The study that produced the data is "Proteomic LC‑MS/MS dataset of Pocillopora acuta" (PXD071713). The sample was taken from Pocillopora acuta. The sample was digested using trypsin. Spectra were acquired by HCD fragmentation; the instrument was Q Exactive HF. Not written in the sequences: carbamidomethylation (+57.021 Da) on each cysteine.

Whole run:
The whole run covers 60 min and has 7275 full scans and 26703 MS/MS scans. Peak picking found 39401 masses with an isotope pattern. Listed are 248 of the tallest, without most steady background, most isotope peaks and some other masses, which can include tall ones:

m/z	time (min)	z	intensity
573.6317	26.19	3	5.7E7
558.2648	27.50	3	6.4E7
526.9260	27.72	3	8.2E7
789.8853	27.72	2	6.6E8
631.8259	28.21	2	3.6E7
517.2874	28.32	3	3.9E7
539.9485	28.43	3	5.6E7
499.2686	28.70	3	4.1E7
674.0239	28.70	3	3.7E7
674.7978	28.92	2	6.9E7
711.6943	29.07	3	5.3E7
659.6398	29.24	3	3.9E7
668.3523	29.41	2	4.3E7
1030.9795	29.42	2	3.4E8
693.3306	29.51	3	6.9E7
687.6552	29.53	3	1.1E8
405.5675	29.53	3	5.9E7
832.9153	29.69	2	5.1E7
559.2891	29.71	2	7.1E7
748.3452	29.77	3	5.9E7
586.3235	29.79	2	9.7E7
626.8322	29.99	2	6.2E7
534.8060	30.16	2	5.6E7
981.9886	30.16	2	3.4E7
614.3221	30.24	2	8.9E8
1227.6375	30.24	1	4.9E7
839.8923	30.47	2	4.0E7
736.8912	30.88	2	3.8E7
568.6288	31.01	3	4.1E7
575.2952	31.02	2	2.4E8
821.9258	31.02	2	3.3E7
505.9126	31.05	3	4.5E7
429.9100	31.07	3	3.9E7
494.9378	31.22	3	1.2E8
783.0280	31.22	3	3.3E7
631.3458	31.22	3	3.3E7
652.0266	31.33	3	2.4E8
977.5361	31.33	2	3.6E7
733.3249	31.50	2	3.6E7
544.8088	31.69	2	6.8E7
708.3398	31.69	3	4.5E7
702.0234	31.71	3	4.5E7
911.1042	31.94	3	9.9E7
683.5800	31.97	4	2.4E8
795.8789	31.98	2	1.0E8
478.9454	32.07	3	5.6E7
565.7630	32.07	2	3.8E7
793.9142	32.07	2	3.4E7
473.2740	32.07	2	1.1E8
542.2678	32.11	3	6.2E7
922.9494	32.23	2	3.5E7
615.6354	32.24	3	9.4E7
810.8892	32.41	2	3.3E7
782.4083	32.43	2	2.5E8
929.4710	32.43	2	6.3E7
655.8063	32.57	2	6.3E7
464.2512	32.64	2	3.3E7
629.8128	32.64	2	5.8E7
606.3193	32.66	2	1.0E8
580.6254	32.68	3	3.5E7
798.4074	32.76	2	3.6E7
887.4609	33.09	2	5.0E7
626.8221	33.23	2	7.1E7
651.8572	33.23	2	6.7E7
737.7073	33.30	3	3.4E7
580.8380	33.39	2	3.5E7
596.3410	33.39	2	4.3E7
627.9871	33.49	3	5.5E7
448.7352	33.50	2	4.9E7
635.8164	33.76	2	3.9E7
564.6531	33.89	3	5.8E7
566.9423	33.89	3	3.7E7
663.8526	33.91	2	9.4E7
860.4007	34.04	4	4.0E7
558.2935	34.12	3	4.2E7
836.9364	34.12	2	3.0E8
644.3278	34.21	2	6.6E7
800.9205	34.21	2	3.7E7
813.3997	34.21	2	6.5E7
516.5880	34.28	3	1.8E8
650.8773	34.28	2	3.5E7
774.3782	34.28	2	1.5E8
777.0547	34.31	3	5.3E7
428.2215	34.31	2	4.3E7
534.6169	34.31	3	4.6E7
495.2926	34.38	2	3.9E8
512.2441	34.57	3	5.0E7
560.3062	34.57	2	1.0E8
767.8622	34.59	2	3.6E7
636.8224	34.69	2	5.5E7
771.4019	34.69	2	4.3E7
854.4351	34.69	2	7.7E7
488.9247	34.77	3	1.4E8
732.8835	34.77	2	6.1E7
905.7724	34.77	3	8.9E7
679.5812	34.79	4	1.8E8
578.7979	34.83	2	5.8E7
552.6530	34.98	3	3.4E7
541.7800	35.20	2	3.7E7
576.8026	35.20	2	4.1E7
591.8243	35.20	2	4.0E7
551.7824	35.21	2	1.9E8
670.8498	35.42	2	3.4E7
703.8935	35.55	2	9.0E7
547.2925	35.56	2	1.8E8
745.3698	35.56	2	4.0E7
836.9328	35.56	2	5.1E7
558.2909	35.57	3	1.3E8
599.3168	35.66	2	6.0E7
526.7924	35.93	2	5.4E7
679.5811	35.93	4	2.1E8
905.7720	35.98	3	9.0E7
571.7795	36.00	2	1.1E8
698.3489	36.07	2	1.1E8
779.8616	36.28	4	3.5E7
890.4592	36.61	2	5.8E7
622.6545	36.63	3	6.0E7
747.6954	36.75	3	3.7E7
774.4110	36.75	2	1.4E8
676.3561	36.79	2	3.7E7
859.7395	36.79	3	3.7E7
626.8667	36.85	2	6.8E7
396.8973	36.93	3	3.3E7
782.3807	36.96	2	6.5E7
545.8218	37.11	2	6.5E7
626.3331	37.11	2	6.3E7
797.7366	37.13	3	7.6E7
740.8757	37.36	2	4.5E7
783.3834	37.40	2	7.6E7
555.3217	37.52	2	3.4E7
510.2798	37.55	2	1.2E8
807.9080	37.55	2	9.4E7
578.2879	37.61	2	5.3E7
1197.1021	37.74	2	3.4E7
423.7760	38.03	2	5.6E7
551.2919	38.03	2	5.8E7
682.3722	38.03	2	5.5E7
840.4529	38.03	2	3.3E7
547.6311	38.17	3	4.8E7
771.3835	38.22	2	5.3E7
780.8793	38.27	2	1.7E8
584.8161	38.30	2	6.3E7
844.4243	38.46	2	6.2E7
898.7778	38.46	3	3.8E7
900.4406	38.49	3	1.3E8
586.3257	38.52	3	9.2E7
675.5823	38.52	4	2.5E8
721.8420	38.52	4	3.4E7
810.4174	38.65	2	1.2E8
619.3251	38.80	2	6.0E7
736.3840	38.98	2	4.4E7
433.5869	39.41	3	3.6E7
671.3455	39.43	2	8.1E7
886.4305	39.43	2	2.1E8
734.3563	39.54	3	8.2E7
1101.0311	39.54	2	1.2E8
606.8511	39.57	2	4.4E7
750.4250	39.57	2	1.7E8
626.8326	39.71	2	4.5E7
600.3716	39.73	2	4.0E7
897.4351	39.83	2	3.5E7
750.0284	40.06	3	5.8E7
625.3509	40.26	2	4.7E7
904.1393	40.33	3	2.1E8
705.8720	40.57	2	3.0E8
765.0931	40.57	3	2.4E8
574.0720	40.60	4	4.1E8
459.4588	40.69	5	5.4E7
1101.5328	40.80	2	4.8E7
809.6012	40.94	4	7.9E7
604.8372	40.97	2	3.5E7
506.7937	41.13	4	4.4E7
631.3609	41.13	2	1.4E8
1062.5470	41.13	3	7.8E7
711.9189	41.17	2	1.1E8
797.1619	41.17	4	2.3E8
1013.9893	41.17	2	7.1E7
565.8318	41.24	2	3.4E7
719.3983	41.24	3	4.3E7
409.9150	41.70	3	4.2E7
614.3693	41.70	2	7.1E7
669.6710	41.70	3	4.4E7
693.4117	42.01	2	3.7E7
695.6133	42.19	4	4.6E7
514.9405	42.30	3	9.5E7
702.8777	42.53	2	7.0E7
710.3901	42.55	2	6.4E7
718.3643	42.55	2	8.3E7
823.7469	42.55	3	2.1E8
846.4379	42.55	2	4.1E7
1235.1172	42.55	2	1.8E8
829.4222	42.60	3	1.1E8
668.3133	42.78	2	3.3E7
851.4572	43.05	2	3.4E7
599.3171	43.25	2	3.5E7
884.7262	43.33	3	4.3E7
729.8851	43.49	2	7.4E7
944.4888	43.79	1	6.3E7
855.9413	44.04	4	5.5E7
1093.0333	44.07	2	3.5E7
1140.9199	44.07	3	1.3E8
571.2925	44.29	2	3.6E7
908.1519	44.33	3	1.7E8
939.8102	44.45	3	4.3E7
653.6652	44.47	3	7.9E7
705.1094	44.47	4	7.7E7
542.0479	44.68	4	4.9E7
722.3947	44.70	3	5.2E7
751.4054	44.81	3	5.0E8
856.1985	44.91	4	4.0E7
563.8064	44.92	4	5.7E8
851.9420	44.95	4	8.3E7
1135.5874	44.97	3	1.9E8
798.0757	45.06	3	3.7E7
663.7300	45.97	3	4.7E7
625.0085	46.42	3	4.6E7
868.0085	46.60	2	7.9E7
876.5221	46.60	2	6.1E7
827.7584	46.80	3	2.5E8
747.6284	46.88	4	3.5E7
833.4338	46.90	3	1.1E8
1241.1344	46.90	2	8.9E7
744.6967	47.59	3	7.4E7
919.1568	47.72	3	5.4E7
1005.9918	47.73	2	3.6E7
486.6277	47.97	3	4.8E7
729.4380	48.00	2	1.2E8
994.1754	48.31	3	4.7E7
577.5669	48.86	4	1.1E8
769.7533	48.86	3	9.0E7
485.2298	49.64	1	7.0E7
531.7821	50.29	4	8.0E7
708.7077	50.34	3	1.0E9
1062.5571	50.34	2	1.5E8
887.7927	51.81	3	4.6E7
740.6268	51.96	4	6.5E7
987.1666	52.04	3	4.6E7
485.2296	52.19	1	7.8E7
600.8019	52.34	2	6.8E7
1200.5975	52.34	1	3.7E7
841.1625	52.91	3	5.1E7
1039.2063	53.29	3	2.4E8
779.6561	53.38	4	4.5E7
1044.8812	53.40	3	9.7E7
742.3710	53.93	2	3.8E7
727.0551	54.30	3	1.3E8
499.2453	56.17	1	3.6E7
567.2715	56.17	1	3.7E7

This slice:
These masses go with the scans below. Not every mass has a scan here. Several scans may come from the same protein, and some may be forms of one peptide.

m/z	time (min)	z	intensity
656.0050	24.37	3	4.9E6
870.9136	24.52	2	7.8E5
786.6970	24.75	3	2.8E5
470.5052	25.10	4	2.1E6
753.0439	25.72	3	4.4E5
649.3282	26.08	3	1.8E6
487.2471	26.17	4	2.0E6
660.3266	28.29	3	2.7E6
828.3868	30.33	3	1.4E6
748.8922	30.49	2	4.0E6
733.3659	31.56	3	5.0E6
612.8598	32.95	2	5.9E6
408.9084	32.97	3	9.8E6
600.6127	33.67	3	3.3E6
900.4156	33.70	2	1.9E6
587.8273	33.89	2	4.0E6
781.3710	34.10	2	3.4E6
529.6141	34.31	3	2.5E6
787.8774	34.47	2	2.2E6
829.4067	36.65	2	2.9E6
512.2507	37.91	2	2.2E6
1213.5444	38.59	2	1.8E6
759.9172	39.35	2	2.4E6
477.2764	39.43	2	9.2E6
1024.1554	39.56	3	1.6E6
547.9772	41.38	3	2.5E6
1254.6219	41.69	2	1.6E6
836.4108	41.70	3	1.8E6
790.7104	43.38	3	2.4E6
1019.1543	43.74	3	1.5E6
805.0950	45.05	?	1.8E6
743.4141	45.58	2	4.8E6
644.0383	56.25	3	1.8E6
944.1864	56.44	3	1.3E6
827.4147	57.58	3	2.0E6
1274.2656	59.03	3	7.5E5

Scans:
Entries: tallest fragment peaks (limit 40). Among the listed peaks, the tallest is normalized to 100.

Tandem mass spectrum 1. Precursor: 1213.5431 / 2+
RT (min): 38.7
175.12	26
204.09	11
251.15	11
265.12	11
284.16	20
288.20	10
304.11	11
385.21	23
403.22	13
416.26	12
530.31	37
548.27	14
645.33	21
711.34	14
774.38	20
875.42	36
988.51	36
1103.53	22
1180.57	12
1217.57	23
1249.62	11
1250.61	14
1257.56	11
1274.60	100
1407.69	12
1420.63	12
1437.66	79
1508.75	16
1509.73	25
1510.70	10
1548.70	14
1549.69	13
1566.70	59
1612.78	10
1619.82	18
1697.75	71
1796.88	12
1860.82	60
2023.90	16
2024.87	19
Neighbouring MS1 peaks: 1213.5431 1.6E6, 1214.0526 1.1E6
Assignment: GKTDNEVMSFCQSFM(ox)TELQR as its M+2 isotope [speculative]; or GKTDNEVM(ox)SFCQSFMTELQR as its M+2 isotope [speculative]
Too few site-determining ions to place the modification firmly.
Protein: Glutamate dehydrogenase (pdam_00010910, A0A3M6TAE4, Pocillopora damicornis), if the peptide is right
Fragment assignments, assuming the first:
y1 175.12
y3 416.26
y12 1549.69

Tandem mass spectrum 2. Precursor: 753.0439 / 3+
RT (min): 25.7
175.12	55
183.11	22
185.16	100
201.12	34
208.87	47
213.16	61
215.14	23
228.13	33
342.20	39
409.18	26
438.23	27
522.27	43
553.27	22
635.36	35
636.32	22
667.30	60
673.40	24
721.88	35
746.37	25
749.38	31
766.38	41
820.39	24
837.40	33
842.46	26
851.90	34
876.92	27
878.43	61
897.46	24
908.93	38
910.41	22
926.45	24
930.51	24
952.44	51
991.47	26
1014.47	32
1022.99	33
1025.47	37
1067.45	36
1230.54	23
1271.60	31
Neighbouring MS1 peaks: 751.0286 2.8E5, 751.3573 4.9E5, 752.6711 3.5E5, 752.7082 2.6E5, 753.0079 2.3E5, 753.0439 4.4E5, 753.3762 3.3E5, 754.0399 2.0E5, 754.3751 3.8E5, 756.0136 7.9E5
Assignment: VIEVNGM(ox)NIENMSHGDVVKR [fair]; or VIEVNGMNIENM(ox)SHGDVVKR [speculative]
Too few site-determining ions to place the modification firmly.
Protein: PDZ domain-containing protein (pdam_00017971, A0A3M6UY82, Pocillopora damicornis)
Fragment assignments, assuming the first:
y1 175.12
a2 185.16
b2 213.16
b3 342.20
HGDV internal 409.18
y11^2 636.32
y6 673.40
y15^2 851.90
y16-CH4SO^2 876.92
y16^2 908.93
y18-NH3^2 1014.47
y18^2 1022.99
y11 1271.60

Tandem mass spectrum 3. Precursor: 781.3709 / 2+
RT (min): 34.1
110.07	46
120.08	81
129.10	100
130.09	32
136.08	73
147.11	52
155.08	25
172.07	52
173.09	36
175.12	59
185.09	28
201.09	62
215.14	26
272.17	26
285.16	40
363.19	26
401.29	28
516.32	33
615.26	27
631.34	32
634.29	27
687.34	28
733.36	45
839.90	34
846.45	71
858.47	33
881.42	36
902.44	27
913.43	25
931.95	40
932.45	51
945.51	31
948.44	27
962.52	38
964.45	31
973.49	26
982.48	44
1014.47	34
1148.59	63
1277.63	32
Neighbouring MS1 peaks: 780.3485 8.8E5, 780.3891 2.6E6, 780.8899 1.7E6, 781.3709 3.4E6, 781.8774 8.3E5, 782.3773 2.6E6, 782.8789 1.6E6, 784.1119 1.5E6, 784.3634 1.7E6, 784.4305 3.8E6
Assignment: TSPSDEVIVDAWSR [good]
Protein: CLIC N-terminal domain-containing protein (pdam_00020885, A0A3M6TNC3, Pocillopora damicornis)
Fragment assignments:
y1 175.12
y5 634.29
y12^2 687.34
y6 733.36
y7 846.45
y8 945.51

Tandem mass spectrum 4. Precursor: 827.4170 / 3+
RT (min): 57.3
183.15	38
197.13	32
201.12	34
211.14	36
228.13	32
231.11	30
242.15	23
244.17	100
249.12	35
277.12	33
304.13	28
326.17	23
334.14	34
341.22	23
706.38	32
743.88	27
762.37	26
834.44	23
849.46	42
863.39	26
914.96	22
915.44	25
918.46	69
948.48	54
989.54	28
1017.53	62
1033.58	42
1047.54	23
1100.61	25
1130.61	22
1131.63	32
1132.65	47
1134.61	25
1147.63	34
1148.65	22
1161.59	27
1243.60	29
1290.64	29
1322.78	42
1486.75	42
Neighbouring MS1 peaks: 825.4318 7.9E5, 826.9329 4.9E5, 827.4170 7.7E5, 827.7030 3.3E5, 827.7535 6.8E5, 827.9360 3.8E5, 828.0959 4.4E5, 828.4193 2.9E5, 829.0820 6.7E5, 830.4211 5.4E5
Assignment: DAFEGLFTIPVENVNQFLSDPK [good]
Protein: E1 ubiquitin-activating enzyme (pdam_00019099, A0A3M6UQS3, Pocillopora damicornis)
Fragment assignments:
y2 244.17
PVE internal 326.17
b3 334.14
y6 706.38
y13^2 743.88
y7 834.44
b8-H2O 863.39
y8 948.48
y9 1047.54
y10 1161.59
y11 1290.64
y13 1486.75

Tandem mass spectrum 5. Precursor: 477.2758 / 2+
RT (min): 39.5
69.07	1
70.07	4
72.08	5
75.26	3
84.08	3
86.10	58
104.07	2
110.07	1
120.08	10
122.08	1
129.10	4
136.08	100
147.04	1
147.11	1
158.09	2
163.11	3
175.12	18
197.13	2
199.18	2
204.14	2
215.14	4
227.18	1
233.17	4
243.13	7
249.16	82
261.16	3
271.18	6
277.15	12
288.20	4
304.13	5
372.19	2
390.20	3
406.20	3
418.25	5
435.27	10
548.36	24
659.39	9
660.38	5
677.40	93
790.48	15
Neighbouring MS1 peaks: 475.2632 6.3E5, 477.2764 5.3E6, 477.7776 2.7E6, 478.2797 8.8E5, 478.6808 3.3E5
Assignment: YIELFLR [firm]
Protein: RRM domain-containing protein (pdam_00004046, A0A3M6UC51, Pocillopora damicornis)
Fragment assignments:
immonium L/I 86.10
immonium F 120.08
immonium Y 136.08
y1-NH3 158.09
y1 175.12
IE-CO internal 215.14
LF-CO internal 233.17
IE internal 243.13
a2 249.16
LF internal 261.16
y2-NH3 271.18
b2 277.15
y2 288.20
ELF-H2O internal 372.19
ELF internal 390.20
b3 406.20
y3-NH3 418.25
y3 435.27
y4 548.36
y5-H2O 659.39
y5 677.40
y6 790.48

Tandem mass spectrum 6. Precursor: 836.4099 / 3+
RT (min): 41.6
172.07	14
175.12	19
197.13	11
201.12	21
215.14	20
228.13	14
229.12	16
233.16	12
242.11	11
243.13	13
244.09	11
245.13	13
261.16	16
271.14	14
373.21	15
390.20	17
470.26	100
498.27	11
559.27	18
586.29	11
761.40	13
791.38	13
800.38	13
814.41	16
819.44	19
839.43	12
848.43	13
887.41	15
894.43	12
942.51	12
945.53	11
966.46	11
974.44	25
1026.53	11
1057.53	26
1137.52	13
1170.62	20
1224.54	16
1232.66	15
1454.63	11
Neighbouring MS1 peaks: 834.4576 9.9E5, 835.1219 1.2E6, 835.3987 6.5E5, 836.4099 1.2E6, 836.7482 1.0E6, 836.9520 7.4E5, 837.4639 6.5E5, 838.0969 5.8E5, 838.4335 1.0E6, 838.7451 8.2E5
Assignment: GNVQVVLPFVTESYSSSQDPPEK [good]
Protein: E1 ubiquitin-activating enzyme (pdam_00019099, A0A3M6UQS3, Pocillopora damicornis)
Fragment assignments:
b2 172.07
b3 271.14
y3 373.21
y4 470.26
b5 498.27
y7 800.38
y8 887.41
y9 974.44
y10 1137.52
y11 1224.54
y13 1454.63

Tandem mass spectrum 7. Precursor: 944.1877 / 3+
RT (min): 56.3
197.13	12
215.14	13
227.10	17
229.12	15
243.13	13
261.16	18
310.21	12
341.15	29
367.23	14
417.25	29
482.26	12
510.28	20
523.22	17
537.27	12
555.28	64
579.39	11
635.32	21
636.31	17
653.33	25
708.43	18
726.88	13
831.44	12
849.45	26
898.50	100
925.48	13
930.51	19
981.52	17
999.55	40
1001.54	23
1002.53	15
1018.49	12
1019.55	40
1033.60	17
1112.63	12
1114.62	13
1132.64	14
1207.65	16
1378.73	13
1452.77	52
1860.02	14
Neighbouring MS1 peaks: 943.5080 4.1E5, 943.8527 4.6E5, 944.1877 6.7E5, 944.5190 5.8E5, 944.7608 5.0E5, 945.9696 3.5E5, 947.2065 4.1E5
Assignment: no confident match

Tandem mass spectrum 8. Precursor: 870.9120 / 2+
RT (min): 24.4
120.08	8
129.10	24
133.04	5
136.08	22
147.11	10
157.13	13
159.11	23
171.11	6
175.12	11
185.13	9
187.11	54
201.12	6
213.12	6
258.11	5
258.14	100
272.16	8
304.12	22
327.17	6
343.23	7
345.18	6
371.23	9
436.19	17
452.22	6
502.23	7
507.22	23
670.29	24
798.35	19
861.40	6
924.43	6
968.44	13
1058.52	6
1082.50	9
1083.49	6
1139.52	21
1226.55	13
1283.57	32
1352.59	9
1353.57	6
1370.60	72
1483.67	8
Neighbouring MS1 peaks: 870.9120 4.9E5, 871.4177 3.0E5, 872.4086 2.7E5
Assignment: SVAISGSGNVAQYACEK [firm]
Protein: Glutamate dehydrogenase (pdam_00010910, A0A3M6TAE4, Pocillopora damicornis)
Fragment assignments:
y1-H2O 129.10
immonium C(cam) 133.04
immonium Y 136.08
y1 147.11
AI-CO internal 157.13
a2 159.11
VA internal 171.11
AI internal 185.13
b2 187.11
IS internal 201.12
b3 258.14
AIS internal 272.16
a4 343.23
ISGS internal 345.18
b4 371.23
y3 436.19
y4 507.22
y5 670.29
y6 798.35
y8 968.44
y9 1082.50
y10 1139.52
y11 1226.55
y12 1283.57
y13-H2O 1352.59
y13-NH3 1353.57
y13 1370.60
y14 1483.67

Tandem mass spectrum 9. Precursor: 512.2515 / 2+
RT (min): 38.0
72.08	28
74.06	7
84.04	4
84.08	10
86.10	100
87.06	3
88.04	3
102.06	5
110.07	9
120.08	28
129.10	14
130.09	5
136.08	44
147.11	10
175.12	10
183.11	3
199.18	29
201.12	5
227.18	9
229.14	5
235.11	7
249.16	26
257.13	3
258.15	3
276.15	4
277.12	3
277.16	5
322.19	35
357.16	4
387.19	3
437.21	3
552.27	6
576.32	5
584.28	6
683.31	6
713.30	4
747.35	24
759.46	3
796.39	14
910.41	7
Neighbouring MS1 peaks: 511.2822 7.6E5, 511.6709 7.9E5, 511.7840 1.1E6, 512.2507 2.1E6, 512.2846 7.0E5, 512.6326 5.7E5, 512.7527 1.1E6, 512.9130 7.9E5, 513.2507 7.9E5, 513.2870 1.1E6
Assignment: LYYFDFR [firm]
Protein: GST N-terminal domain-containing protein (pdam_00025155, A0A3M6TMD4, Pocillopora damicornis)
Fragment assignments:
immonium L/I 86.10
immonium D 88.04
immonium F 120.08
immonium Y 136.08
y1 175.12
a2 249.16
b2 277.16
y2 322.19
y3 437.21
y4 584.28
y5 747.35
y6 910.41

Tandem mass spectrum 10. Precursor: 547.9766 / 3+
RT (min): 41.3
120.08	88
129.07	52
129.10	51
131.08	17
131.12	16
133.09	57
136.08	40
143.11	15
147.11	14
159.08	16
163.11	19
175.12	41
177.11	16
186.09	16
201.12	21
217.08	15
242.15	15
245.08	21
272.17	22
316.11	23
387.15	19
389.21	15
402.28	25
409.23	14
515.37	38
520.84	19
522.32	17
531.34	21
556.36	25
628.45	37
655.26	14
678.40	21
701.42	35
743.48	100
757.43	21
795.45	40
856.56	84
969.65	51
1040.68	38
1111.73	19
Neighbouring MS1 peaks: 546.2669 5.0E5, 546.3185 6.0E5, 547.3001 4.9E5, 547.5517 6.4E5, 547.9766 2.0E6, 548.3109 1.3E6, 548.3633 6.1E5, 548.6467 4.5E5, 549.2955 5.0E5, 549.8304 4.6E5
Assignment: GAGTDEAALIDILVKR [firm]
Protein: Annexin (pdam_00014621, A0A3M6UZ63, Pocillopora damicornis)
Fragment assignments:
b2 129.07
GT-CO internal 131.08
GT internal 159.08
y1 175.12
b3 186.09
TD internal 217.08
DE internal 245.08
DEA internal 316.11
DEAA internal 387.15
y3 402.28
y4 515.37
y9^2 520.84
y10^2 556.36
y5 628.45
b8-H2O 655.26
y12^2 678.40
y6 743.48
y14^2 757.43
y7 856.56
y8 969.65
y9 1040.68
y10 1111.73

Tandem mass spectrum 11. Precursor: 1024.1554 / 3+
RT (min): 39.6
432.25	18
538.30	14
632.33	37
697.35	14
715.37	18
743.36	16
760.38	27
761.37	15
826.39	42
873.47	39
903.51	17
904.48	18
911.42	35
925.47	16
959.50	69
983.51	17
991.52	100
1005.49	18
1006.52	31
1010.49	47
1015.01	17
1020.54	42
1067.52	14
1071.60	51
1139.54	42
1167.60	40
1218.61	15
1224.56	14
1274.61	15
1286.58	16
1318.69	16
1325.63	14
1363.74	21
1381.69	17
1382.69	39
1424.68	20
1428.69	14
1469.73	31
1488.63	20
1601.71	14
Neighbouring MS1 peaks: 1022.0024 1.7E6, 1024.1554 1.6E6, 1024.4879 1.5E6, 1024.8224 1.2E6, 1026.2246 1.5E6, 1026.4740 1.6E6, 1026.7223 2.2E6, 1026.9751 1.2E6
Assignment: SVTLHDSGNVEM(ox)SDLSSQFFLQAEDIGK [good]
Protein: E1 ubiquitin-activating enzyme (pdam_00019099, A0A3M6UQS3, Pocillopora damicornis)
Fragment assignments:
y4 432.25
b5 538.30
y6 632.33
y7-NH3 743.36
y7 760.38
y8 873.47
b9 911.42
b10 1010.49
y9 1020.54
b11 1139.54
y10 1167.60
b12 1286.58
y12 1382.69
y13 1469.73
b14 1488.63
b15 1601.71

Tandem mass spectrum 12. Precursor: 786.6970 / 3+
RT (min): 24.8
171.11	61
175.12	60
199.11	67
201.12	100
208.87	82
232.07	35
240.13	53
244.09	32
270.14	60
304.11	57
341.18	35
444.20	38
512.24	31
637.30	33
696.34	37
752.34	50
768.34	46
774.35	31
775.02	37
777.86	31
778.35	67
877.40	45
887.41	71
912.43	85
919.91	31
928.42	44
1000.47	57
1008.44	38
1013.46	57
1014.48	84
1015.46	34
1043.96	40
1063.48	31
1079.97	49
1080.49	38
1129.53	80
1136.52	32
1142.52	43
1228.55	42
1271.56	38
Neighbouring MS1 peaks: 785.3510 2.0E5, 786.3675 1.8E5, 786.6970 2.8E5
Assignment: TPAACQDIDLEGAHVHEHGGEL as its M+2 isotope [good]
Protein: Glucosidase 2 subunit beta (pdam_00002283, A0A3M6TFN7, Pocillopora damicornis)
Fragment assignments:
a2 171.11
b2 199.11
PAA internal 240.13
GGE internal 244.09
b3 270.14
b4 341.18
y5 512.24
y21^3 752.34
y7 778.35
y8 877.40
y17-NH3^2 919.91
y17^2 928.42
y18^2 1008.44
y9 1014.48
y19^2 1043.96
y11 1142.52
b12 1271.56

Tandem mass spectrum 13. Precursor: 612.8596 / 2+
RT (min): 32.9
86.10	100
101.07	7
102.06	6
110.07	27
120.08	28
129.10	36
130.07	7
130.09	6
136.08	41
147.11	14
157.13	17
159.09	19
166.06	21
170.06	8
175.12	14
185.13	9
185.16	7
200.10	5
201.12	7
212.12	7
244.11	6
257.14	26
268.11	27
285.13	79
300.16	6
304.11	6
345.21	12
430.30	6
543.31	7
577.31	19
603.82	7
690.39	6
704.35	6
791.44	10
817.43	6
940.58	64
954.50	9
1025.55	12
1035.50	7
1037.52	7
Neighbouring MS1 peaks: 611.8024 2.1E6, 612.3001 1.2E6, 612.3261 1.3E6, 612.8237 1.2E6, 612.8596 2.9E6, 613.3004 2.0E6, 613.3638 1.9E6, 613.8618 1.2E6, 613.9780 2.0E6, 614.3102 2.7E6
Assignment: FHPSVNLGILK [good]
Protein: Glutamate dehydrogenase (pdam_00010910, A0A3M6TAE4, Pocillopora damicornis)
Fragment assignments:
immonium L/I 86.10
immonium H 110.07
immonium F 120.08
y1-H2O 129.10
y1-NH3 130.09
y1 147.11
a2 257.14
b2 285.13
y4 430.30
y9 940.58

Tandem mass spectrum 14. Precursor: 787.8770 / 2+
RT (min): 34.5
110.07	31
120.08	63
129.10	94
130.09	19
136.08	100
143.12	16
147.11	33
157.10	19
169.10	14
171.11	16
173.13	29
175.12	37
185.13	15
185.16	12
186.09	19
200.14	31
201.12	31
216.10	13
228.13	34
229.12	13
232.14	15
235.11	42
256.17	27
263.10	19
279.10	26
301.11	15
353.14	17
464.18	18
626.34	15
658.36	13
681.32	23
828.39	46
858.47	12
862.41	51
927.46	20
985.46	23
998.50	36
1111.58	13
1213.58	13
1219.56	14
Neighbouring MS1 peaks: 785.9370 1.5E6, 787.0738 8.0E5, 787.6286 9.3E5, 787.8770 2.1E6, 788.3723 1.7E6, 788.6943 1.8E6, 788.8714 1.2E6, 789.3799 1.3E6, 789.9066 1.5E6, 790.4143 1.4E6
Assignment: YDGQIAVFGSDFQK [firm]
Protein: E1 ubiquitin-activating enzyme (pdam_00019099, A0A3M6UQS3, Pocillopora damicornis)
Fragment assignments:
immonium F 120.08
y1-H2O 129.10
y1-NH3 130.09
immonium Y 136.08
y1 147.11
b2 279.10
DGQ internal 301.11
b4 464.18
y6 681.32
y7 828.39
y8 927.46
y9 998.50
y10 1111.58

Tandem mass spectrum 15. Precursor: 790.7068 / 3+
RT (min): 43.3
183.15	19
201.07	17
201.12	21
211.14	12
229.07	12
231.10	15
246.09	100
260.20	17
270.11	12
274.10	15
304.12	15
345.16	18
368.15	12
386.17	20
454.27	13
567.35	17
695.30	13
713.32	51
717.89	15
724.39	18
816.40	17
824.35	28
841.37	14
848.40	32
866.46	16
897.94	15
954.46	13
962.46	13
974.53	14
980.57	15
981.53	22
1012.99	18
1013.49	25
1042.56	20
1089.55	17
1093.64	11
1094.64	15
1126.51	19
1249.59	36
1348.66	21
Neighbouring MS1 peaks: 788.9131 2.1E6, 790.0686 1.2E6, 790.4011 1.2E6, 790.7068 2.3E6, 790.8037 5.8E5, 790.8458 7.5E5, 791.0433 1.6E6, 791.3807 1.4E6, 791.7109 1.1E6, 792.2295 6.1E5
Assignment: MNVTEVSM(ox)LVCDHITEAYLK as its M+1 isotope [firm]
Protein: PDZ domain-containing protein (pdam_00017971, A0A3M6UY82, Pocillopora damicornis)
Fragment assignments:
VT internal 201.12
b2-NH3 229.07
TE internal 231.10
b2 246.09
y2 260.20
b3 345.16
y6 724.39
y14^2 848.40
y15^2 897.94
y16^2 962.46
y8 974.53
y17^2 1012.99
y17^2 M+1 1013.49
y9 1089.55
y10 1249.59
y11 1348.66

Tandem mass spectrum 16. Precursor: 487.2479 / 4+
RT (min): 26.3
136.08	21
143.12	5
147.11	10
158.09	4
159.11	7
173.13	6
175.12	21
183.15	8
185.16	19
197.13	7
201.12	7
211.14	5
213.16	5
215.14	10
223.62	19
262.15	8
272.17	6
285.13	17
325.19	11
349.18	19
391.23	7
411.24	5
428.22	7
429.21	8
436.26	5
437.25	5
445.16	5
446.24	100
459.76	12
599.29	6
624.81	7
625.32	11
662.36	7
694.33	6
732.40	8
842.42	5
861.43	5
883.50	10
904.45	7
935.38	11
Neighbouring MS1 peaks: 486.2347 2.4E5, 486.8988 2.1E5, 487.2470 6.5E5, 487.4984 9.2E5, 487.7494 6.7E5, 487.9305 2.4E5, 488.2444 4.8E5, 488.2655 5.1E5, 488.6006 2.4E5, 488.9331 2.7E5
Assignment: FHCTNAGFKPLNIPSSR [firm]
Protein: Glucosidase 2 subunit beta (pdam_00002283, A0A3M6TFN7, Pocillopora damicornis)
Fragment assignments:
y1-NH3 158.09
y1 175.12
PL-CO internal 183.15
PL internal 211.14
y4^2 223.62
y2 262.15
b2 285.13
PLN internal 325.19
y3 349.18
y4-H2O 428.22
y4-NH3 429.21
b3 445.16
y4 446.24
b12^2 694.33
y8 883.50
b8 935.38

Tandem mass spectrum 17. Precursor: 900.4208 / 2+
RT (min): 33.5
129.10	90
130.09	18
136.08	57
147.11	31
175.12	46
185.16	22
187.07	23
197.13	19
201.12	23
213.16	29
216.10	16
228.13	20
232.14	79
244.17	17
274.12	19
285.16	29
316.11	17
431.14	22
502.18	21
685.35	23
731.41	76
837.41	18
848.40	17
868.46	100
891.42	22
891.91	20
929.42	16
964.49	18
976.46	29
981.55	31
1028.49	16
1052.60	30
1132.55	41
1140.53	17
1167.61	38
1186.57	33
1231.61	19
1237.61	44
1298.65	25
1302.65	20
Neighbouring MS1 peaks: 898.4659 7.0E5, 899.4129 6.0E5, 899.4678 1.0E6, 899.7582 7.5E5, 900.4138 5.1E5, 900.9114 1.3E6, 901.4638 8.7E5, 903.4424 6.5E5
Assignment: DAEDAMDALHGTIIDGR [good]
Protein: RRM domain-containing protein (PMEA_00026167, A0AAU9VVU1, Pocillopora meandrina)
Fragment assignments:
y1 175.12
b2 187.07
y2 232.14
b3 316.11
b4 431.14
b5 502.18
y13^2 685.35
y7 731.41
y8 868.46
y9 981.55
y11 1167.61
y12 1298.65

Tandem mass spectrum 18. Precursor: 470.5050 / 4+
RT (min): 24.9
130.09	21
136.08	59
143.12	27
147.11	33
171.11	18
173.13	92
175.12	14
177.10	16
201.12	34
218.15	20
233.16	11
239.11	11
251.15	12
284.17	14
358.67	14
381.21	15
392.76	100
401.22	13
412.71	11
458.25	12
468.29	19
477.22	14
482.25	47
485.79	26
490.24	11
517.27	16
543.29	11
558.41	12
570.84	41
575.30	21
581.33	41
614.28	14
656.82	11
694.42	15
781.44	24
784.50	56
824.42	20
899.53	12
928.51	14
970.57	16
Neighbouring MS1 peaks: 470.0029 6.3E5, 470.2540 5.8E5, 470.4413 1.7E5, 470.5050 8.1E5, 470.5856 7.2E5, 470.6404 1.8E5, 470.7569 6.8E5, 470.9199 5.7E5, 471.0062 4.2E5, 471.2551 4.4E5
Assignment: M(ox)ERPAQLHLGYVALHK [good]
Protein: a variant or close relative of E1 ubiquitin-activating enzyme (pdam_00019099, A0A3M6UQS3, Pocillopora damicornis)
Fragment assignments:
y1-NH3 130.09
immonium Y 136.08
y1 147.11
y2 284.17
b7-H2O^2 412.71
y4 468.29
b8^2 490.24
b10^2 575.30
b11^2 656.82
b7-H2O 824.42

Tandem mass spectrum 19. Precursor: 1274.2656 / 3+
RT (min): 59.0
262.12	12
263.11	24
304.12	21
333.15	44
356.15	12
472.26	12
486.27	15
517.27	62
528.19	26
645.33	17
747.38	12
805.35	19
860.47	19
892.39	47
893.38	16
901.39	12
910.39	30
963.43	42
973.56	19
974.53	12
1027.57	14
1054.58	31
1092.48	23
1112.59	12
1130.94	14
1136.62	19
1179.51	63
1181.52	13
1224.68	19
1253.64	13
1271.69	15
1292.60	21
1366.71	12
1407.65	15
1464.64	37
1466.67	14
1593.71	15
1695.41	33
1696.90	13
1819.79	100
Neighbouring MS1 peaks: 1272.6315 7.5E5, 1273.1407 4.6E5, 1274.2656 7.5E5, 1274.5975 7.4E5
Assignment: FNPIFQLLYFDSLECLPEEGDISEASCQPTGSR as its M+1 isotope [firm]
Protein: E1 ubiquitin-activating enzyme (pdam_00019099, A0A3M6UQS3, Pocillopora damicornis)
Fragment assignments:
b2 262.12
PEE internal 356.15
b4 472.26
PIFQ internal 486.27
y5 517.27
PEEGD internal 528.19
y6 645.33
b6 747.38
y7 805.35
b7 860.47
y8 892.39
y17-H2O^2 901.39
y17^2 910.39
y9 963.43
b8 973.56
y10 1092.48
b9 1136.62
y11 1179.51
y12 1292.60
y14 1464.64
y15 1593.71
y17 1819.79

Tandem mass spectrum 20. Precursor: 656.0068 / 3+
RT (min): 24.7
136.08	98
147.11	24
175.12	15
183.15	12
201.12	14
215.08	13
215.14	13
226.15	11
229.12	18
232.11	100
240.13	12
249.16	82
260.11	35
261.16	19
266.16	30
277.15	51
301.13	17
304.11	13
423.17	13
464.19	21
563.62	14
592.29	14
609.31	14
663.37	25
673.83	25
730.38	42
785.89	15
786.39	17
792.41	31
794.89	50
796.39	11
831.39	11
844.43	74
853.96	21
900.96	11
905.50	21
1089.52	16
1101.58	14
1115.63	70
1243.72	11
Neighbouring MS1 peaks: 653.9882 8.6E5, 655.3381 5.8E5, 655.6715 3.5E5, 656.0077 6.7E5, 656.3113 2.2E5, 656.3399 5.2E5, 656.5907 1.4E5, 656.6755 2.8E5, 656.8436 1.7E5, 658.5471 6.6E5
Assignment: CVYYHKPLLESGTLGTK [firm]
Protein: E1 ubiquitin-activating enzyme (pdam_00019099, A0A3M6UQS3, Pocillopora damicornis)
Fragment assignments:
immonium Y 136.08
y1 147.11
y4-NH3^2 201.12
TL internal 215.14
KP internal 226.15
a2 232.11
b2 260.11
HK internal 266.16
YH internal 301.13
b3 423.17
YYH internal 464.19
YYHK internal 592.29
y7 663.37
y8 792.41
y15^2 853.96
y9 905.50
y11 1115.63
y12 1243.72

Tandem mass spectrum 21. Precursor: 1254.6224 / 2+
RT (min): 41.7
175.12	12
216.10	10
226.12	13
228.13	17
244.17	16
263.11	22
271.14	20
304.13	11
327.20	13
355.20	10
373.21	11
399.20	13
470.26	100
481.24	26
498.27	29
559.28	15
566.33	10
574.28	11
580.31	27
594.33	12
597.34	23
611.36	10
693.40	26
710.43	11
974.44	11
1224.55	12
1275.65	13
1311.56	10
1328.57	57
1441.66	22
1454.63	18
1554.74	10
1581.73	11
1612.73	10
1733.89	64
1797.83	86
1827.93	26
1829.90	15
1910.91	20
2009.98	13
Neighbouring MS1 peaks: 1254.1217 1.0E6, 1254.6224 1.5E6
Assignment: GNVQVVLPFVTESYSSSQDPPEK as its M+1 isotope [good]
Protein: E1 ubiquitin-activating enzyme (pdam_00019099, A0A3M6UQS3, Pocillopora damicornis)
Fragment assignments:
SQ internal 216.10
VQ internal 228.13
b3 271.14
VQV internal 327.20
y3-H2O 355.20
y3 373.21
b4 399.20
y4 470.26
b5-NH3 481.24
b5 498.27
b6-NH3 580.31
b6 597.34
b7-NH3 693.40
y9 974.44
y11 1224.55
y13 1454.63
y16 1797.83
y17 1910.91
y18 2009.98

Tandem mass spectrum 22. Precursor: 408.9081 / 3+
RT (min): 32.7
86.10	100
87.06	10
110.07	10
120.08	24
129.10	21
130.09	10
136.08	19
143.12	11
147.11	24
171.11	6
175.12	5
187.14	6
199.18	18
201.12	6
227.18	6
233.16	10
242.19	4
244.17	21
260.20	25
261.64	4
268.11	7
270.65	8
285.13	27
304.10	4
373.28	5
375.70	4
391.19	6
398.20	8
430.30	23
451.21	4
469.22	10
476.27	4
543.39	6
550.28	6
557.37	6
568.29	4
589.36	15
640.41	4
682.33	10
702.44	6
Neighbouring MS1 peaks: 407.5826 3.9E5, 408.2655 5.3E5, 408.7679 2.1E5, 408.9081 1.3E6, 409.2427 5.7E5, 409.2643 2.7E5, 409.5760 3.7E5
Same neutral mass as scan 13, at another charge and at about the same time. The peaks in common include that scan's b2, y1 and y4.
Assignment: FHPSVNLGILK [firm]
Protein: Glutamate dehydrogenase (pdam_00010910, A0A3M6TAE4, Pocillopora damicornis)
Fragment assignments:
immonium L/I 86.10
immonium N 87.06
immonium H 110.07
immonium F 120.08
y1-H2O 129.10
y1-NH3 130.09
LG-CO internal 143.12
y1 147.11
LG internal 171.11
y3^2 187.14
IL-CO internal 199.18
IL internal 227.18
y2-H2O 242.19
y2 260.20
b2 285.13
y3 373.28
PSVN internal 398.20
y4 430.30
b4-H2O 451.21
b4 469.22
y5 543.39
b5-H2O 550.28
b5 568.29
y6-NH3 640.41
b6 682.33

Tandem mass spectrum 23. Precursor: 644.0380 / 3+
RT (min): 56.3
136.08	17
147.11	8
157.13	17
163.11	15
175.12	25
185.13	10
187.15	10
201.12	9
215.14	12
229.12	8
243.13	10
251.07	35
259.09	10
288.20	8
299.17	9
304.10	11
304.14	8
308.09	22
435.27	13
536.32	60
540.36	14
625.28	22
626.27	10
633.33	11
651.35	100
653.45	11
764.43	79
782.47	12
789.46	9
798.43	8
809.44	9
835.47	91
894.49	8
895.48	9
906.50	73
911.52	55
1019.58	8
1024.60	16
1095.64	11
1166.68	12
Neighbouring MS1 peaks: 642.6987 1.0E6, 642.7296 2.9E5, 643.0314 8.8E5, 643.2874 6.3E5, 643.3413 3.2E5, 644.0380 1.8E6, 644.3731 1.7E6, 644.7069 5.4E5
Assignment: LKANLIEELAALDTFLR [firm]
Protein: CLIC N-terminal domain-containing protein (pdam_00020885, A0A3M6TNC3, Pocillopora damicornis)
Fragment assignments:
LA-CO internal 157.13
y1 175.12
LA internal 185.13
LD-CO internal 201.12
IE-CO internal 215.14
LD internal 229.12
IE internal 243.13
EE internal 259.09
y2 288.20
ANL internal 299.17
y3 435.27
y4 536.32
b5 540.36
y5-H2O 633.33
y5 651.35
y6 764.43
b7 782.47
y14^2 809.44
y7 835.47
b8-NH3 894.49
y8 906.50
b8 911.52
b9 1024.60
b10 1095.64
b11 1166.68

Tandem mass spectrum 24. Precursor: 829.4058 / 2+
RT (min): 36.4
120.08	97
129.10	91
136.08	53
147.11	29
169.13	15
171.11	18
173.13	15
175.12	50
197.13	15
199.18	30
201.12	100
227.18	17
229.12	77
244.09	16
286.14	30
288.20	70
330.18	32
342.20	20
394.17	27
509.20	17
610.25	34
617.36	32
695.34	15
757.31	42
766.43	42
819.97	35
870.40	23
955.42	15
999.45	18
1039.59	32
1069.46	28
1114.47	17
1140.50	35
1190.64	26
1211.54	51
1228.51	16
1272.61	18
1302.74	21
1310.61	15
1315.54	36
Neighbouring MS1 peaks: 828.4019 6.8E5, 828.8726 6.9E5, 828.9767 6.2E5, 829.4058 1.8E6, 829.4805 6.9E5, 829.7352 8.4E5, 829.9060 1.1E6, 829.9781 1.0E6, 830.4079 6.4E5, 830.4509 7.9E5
Assignment: LSFVAANMEYEDIR [good]
Protein: GST N-terminal domain-containing protein (pdam_00025155, A0A3M6TMD4, Pocillopora damicornis)
Fragment assignments:
immonium F 120.08
immonium Y 136.08
VA internal 171.11
a2 173.13
y1 175.12
b2 201.12
y2 288.20
b3-H2O 330.18
y5 695.34
y7 955.42
y8 1069.46
y9 1140.50
y10 1211.54
y11 1310.61
Probable co-eluting peptide: DLLSNDELFTDSCK, charge 2, m/z 828.87; its peaks: y1 147.11, b2 229.12, b3 342.20, y3 394.17, y4 509.20, y5 610.25, y6 757.31, y7 870.40, y8 999.45, y9 1114.47, y10 1228.51, y11 1315.54

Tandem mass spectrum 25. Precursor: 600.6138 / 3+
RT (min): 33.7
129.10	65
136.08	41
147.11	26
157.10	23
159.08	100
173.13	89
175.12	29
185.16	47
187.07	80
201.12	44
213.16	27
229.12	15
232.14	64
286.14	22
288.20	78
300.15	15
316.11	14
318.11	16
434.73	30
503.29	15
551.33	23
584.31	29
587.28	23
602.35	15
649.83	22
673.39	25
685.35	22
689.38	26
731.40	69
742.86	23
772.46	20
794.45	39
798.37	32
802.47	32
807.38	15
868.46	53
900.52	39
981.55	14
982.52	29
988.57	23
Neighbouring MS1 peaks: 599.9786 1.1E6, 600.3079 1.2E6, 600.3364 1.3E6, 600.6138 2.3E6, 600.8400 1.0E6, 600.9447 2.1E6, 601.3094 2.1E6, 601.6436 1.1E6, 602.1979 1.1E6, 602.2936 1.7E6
Same neutral mass as scan 17, in a different charge state and at about the same time. The peaks in common include that scan's b2, b3, y1, y2, y7, y8, y9 and y13^2.
Assignment: DAEDAMDALHGTIIDGR [firm]
Protein: RRM domain-containing protein (PMEA_00026167, A0AAU9VVU1, Pocillopora meandrina)
Fragment assignments:
a2 159.08
y1 175.12
b2 187.07
ID-CO internal 201.12
ID internal 229.12
y2 232.14
IDG internal 286.14
DAL internal 300.15
b3 316.11
DAM internal 318.11
y8^2 434.73
y11^2 584.31
y12^2 649.83
y13^2 685.35
y7 731.40
y14^2 742.86
y15-H2O^2 798.37
y15^2 807.38
y8 868.46
y9 981.55

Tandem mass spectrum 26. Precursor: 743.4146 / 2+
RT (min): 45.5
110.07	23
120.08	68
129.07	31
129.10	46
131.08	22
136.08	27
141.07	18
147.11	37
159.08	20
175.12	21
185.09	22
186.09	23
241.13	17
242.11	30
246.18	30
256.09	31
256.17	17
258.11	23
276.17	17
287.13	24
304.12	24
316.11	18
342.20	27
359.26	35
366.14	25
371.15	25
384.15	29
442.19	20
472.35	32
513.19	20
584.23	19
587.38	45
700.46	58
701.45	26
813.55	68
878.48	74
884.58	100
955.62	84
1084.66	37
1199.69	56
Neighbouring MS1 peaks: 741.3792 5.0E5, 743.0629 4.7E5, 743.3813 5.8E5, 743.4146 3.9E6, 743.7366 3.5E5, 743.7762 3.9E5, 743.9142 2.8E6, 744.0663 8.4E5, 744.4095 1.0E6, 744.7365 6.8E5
Relative to scan 10, the neutral mass is about 156.09 Da lighter. Shared peaks include scan 10's b2 and b3. Moved by the same mass: scan 10's y3 to 246.18 (y2 here), y4 to 359.26 (y3 here), y5 to 472.35 (y4 here), y6 to 587.38 (y5 here), y7 to 700.46 (y6 here).
Assignment: GAGTDEAALIDILVK [firm]
Protein: Annexin (pdam_00014621, A0A3M6UZ63, Pocillopora damicornis)
Fragment assignments:
b2 129.07
y1-H2O 129.10
GT-CO internal 131.08
GT-H2O internal 141.07
y1 147.11
GT internal 159.08
b3 186.09
y2 246.18
AAL internal 256.17
b4 287.13
DEA internal 316.11
LID internal 342.20
y3 359.26
b5-H2O 384.15
y4 472.35
b6-H2O 513.19
b7-H2O 584.23
y5 587.38
y6 700.46
y7 813.55
y8 884.58
y9 955.62
y10 1084.66
y11 1199.69

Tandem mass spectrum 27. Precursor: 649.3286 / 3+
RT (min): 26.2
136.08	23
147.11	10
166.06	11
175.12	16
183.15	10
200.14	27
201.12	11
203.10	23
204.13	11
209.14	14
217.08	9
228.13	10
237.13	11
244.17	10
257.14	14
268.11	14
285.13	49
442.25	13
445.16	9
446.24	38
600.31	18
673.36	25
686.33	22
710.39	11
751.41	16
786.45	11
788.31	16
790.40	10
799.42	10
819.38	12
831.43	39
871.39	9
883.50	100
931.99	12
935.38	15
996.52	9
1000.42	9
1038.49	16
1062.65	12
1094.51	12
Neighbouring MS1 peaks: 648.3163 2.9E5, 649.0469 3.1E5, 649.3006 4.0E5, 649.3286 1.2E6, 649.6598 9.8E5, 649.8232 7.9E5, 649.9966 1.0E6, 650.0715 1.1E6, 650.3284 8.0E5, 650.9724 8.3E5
The same neutral mass as scan 16, in a different charge state and at about the same time. Recurring here: that scan's b2, b3, b8, y1, y4 and y8.
Assignment: FHCTNAGFKPLNIPSSR [firm]
Protein: Glucosidase 2 subunit beta (pdam_00002283, A0A3M6TFN7, Pocillopora damicornis)
Fragment assignments:
y1 175.12
LN-CO internal 200.14
LN internal 228.13
a2 257.14
b2 285.13
y8^2 442.25
b3 445.16
y4 446.24
y16^3 600.31
y6 673.36
y14^2 751.41
y7 786.45
b7 788.31
b14-H2O^2 790.40
y15^2 831.43
y8 883.50
b8 935.38

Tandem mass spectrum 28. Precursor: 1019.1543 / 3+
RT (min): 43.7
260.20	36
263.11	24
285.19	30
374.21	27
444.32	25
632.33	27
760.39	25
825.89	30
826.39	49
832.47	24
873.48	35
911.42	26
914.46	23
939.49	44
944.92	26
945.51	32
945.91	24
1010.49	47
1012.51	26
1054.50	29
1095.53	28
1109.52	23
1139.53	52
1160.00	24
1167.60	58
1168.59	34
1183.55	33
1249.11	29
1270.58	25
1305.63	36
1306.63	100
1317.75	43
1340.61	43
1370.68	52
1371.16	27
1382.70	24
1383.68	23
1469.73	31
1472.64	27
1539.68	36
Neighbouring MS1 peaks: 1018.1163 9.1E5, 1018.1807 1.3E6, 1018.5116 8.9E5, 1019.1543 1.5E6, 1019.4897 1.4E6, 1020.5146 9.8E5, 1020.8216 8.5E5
Assignment: SVTLHDSGNVEMSDLSSQFFLQAEDIGK as its M+1 isotope [good]
Protein: E1 ubiquitin-activating enzyme (pdam_00019099, A0A3M6UQS3, Pocillopora damicornis)
Fragment assignments:
y6 632.33
y7 760.39
y8 873.48
b9 911.42
b10 1010.49
b11 1139.53
y10 1167.60
b12 1270.58
y12 1382.70
y13 1469.73
b14 1472.64

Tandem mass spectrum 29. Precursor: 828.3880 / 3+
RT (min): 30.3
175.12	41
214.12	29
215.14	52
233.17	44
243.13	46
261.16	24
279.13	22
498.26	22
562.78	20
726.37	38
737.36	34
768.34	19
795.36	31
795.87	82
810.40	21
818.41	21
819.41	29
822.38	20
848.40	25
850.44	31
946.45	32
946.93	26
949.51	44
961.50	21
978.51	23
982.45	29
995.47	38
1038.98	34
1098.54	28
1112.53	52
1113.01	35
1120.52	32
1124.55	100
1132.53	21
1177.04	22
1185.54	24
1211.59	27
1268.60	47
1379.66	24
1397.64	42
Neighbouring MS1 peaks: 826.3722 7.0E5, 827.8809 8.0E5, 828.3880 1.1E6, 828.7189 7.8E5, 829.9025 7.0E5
Assignment: KEFNAADTASNDAEREISDLER as its M+2 isotope [tentative]
Protein: Glucosidase 2 subunit beta (pdam_00002283, A0A3M6TFN7, Pocillopora damicornis), if the peptide is right
Fragment assignments:
y1 175.12
y17^2 946.45
y19^2 1038.98
y20^2 1112.53
y21^2 1177.04

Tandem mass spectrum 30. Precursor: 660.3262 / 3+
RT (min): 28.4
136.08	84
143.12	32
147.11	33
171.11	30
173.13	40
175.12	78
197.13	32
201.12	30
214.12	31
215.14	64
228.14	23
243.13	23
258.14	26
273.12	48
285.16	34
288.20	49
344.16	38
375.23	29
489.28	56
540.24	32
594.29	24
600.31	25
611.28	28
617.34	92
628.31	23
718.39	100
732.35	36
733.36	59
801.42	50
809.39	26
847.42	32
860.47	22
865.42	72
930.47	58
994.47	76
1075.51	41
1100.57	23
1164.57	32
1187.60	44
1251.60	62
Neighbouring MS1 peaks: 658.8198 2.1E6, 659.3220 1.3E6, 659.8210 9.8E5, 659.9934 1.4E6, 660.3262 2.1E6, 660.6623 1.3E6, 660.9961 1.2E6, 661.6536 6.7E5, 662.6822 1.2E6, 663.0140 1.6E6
Assignment: ASNAGGVAVSGLEM(ox)TQNSLR as its M+1 isotope [firm]
Protein: Glutamate dehydrogenase (pdam_00010910, A0A3M6TAE4, Pocillopora damicornis)
Fragment assignments:
VA-CO internal 143.12
VA internal 171.11
SL-CO internal 173.13
y1 175.12
SL internal 201.12
GGV internal 214.12
LE-CO internal 215.14
GVA internal 228.14
LE internal 243.13
AVS internal 258.14
b3 273.12
AGGV internal 285.16
y2 288.20
b4 344.16
y3 375.23
y4 489.28
b7-NH3 540.24
y5-NH3 600.31
b8-NH3 611.28
y5 617.34
b8 628.31
y6 718.39
y7-CH4SO 801.42
y7 865.42
y8-CH4SO 930.47
y8 994.47
y10-CH4SO 1100.57
y10 1164.57
y11-CH4SO 1187.60
y11 1251.60

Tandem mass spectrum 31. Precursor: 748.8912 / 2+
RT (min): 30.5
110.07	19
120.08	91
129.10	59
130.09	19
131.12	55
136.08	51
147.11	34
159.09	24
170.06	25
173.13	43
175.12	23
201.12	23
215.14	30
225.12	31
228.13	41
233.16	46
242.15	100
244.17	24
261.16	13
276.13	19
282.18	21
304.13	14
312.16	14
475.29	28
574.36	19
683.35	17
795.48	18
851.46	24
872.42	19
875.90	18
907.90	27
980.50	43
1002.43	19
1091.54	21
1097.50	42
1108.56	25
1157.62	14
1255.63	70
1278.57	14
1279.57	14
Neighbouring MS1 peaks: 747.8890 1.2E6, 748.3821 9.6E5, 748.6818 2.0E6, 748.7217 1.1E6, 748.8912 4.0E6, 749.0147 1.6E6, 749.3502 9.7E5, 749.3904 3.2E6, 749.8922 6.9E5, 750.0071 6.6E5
Assignment: LQFQENYVNTIK [firm]
Protein: E1 ubiquitin-activating enzyme (pdam_00019099, A0A3M6UQS3, Pocillopora damicornis)
Fragment assignments:
immonium F 120.08
y1-H2O 129.10
y1-NH3 130.09
immonium Y 136.08
y1 147.11
TI internal 215.14
b2-NH3 225.12
b2 242.15
QF internal 276.13
y4 475.29
y5 574.36
y11-H2O^2 683.35
y7 851.46
y8 980.50
y9-NH3 1091.54
y9 1108.56
y10 1255.63

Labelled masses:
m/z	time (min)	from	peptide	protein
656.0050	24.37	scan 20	CVYYHKPLLESGTLGTK	E1 ubiquitin-activating enzyme (A0A3M6UQS3)
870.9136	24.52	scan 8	SVAISGSGNVAQYACEK	Glutamate dehydrogenase (A0A3M6TAE4)
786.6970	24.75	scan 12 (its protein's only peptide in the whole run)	TPAACQDIDLEGAHVHEHGGEL as its M+2 isotope	Glucosidase 2 subunit beta (A0A3M6TFN7) (rests on one peptide)
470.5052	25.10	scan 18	M(ox)ERPAQLHLGYVALHK	a variant or close relative of E1 ubiquitin-activating enzyme (A0A3M6UQS3)
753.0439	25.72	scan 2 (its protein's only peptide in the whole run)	VIEVNGM(ox)NIENMSHGDVVKR (site uncertain)	PDZ domain-containing protein (A0A3M6UY82) (rests on one peptide)
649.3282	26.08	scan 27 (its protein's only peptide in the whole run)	FHCTNAGFKPLNIPSSR	Glucosidase 2 subunit beta (A0A3M6TFN7) (rests on one peptide)
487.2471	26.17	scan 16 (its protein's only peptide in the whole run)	FHCTNAGFKPLNIPSSR	Glucosidase 2 subunit beta (A0A3M6TFN7) (rests on one peptide)
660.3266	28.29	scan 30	ASNAGGVAVSGLEM(ox)TQNSLR as its M+1 isotope	Glutamate dehydrogenase (A0A3M6TAE4)
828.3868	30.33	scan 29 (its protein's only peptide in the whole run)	KEFNAADTASNDAEREISDLER as its M+2 isotope (uncertain)	Glucosidase 2 subunit beta (A0A3M6TFN7), if the peptide is right (rests on one peptide)
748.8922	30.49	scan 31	LQFQENYVNTIK	E1 ubiquitin-activating enzyme (A0A3M6UQS3)
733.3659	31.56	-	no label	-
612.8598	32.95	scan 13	FHPSVNLGILK	Glutamate dehydrogenase (A0A3M6TAE4)
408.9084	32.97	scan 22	FHPSVNLGILK	Glutamate dehydrogenase (A0A3M6TAE4)
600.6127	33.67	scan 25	DAEDAMDALHGTIIDGR	RRM domain-containing protein (A0AAU9VVU1)
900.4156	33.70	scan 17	DAEDAMDALHGTIIDGR	RRM domain-containing protein (A0AAU9VVU1)
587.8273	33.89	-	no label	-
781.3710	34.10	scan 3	TSPSDEVIVDAWSR	CLIC N-terminal domain-containing protein (A0A3M6TNC3)
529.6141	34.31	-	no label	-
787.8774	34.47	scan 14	YDGQIAVFGSDFQK	E1 ubiquitin-activating enzyme (A0A3M6UQS3)
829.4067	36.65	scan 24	LSFVAANMEYEDIR	GST N-terminal domain-containing protein (A0A3M6TMD4)
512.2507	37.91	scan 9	LYYFDFR	GST N-terminal domain-containing protein (A0A3M6TMD4)
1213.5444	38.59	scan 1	GKTDNEVMSFCQSFM(ox)TELQR as its M+2 isotope (only a guess)	Glutamate dehydrogenase (A0A3M6TAE4), if the peptide is right
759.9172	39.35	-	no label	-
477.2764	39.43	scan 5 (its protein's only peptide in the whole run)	YIELFLR	RRM domain-containing protein (A0A3M6UC51) (rests on one peptide)
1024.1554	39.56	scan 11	SVTLHDSGNVEM(ox)SDLSSQFFLQAEDIGK	E1 ubiquitin-activating enzyme (A0A3M6UQS3)
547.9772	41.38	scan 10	GAGTDEAALIDILVKR	Annexin (A0A3M6UZ63)
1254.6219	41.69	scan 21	GNVQVVLPFVTESYSSSQDPPEK as its M+1 isotope	E1 ubiquitin-activating enzyme (A0A3M6UQS3)
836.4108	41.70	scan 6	GNVQVVLPFVTESYSSSQDPPEK	E1 ubiquitin-activating enzyme (A0A3M6UQS3)
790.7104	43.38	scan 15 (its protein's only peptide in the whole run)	MNVTEVSM(ox)LVCDHITEAYLK as its M+1 isotope	PDZ domain-containing protein (A0A3M6UY82) (rests on one peptide)
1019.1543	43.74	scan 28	SVTLHDSGNVEMSDLSSQFFLQAEDIGK as its M+1 isotope	E1 ubiquitin-activating enzyme (A0A3M6UQS3)
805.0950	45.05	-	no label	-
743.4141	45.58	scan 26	GAGTDEAALIDILVK	Annexin (A0A3M6UZ63)
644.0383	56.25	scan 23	LKANLIEELAALDTFLR	CLIC N-terminal domain-containing protein (A0A3M6TNC3)
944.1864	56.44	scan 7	no label	-
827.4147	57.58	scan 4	DAFEGLFTIPVENVNQFLSDPK	E1 ubiquitin-activating enzyme (A0A3M6UQS3)
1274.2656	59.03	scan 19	FNPIFQLLYFDSLECLPEEGDISEASCQPTGSR as its M+1 isotope	E1 ubiquitin-activating enzyme (A0A3M6UQS3)

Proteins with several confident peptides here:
- Scans 2 and 15: 2 peptides of PDZ domain-containing protein (pdam_00017971, A0A3M6UY82, Pocillopora damicornis). These scans cover residues 61-80 and 83-102 of its 276 residues.
- Scans 3 and 23: 2 peptides of CLIC N-terminal domain-containing protein (pdam_00020885, A0A3M6TNC3, Pocillopora damicornis). These scans cover residues 125-141 and 212-225 of its 239 residues.
- Scans 4, 6, 11, 14, 18, 19, 20, 21, 28 and 31: 8 peptides of E1 ubiquitin-activating enzyme (pdam_00019099, A0A3M6UQS3, Pocillopora damicornis) or of its close relatives.
- Scans 8, 13, 22 and 30: 3 peptides of Glutamate dehydrogenase (pdam_00010910, A0A3M6TAE4, Pocillopora damicornis). These scans cover residues 104-114, 241-257 and 378-397 of its 455 residues. Scan 1 may belong here too.
- Scans 9 and 24: 2 peptides of GST N-terminal domain-containing protein (pdam_00025155, A0A3M6TMD4, Pocillopora damicornis). These scans cover residues 6-12 and 20-33 of its 78 residues.
- Scans 10 and 26: 2 peptides of Annexin (pdam_00014621, A0A3M6UZ63, Pocillopora damicornis). These scans cover residues 265-280 of its 554 residues.
- Scans 12, 16 and 27: 2 peptides of Glucosidase 2 subunit beta (pdam_00002283, A0A3M6TFN7, Pocillopora damicornis). These scans cover residues 88-104 and 535-556 of its 556 residues. Scan 29 may belong here too.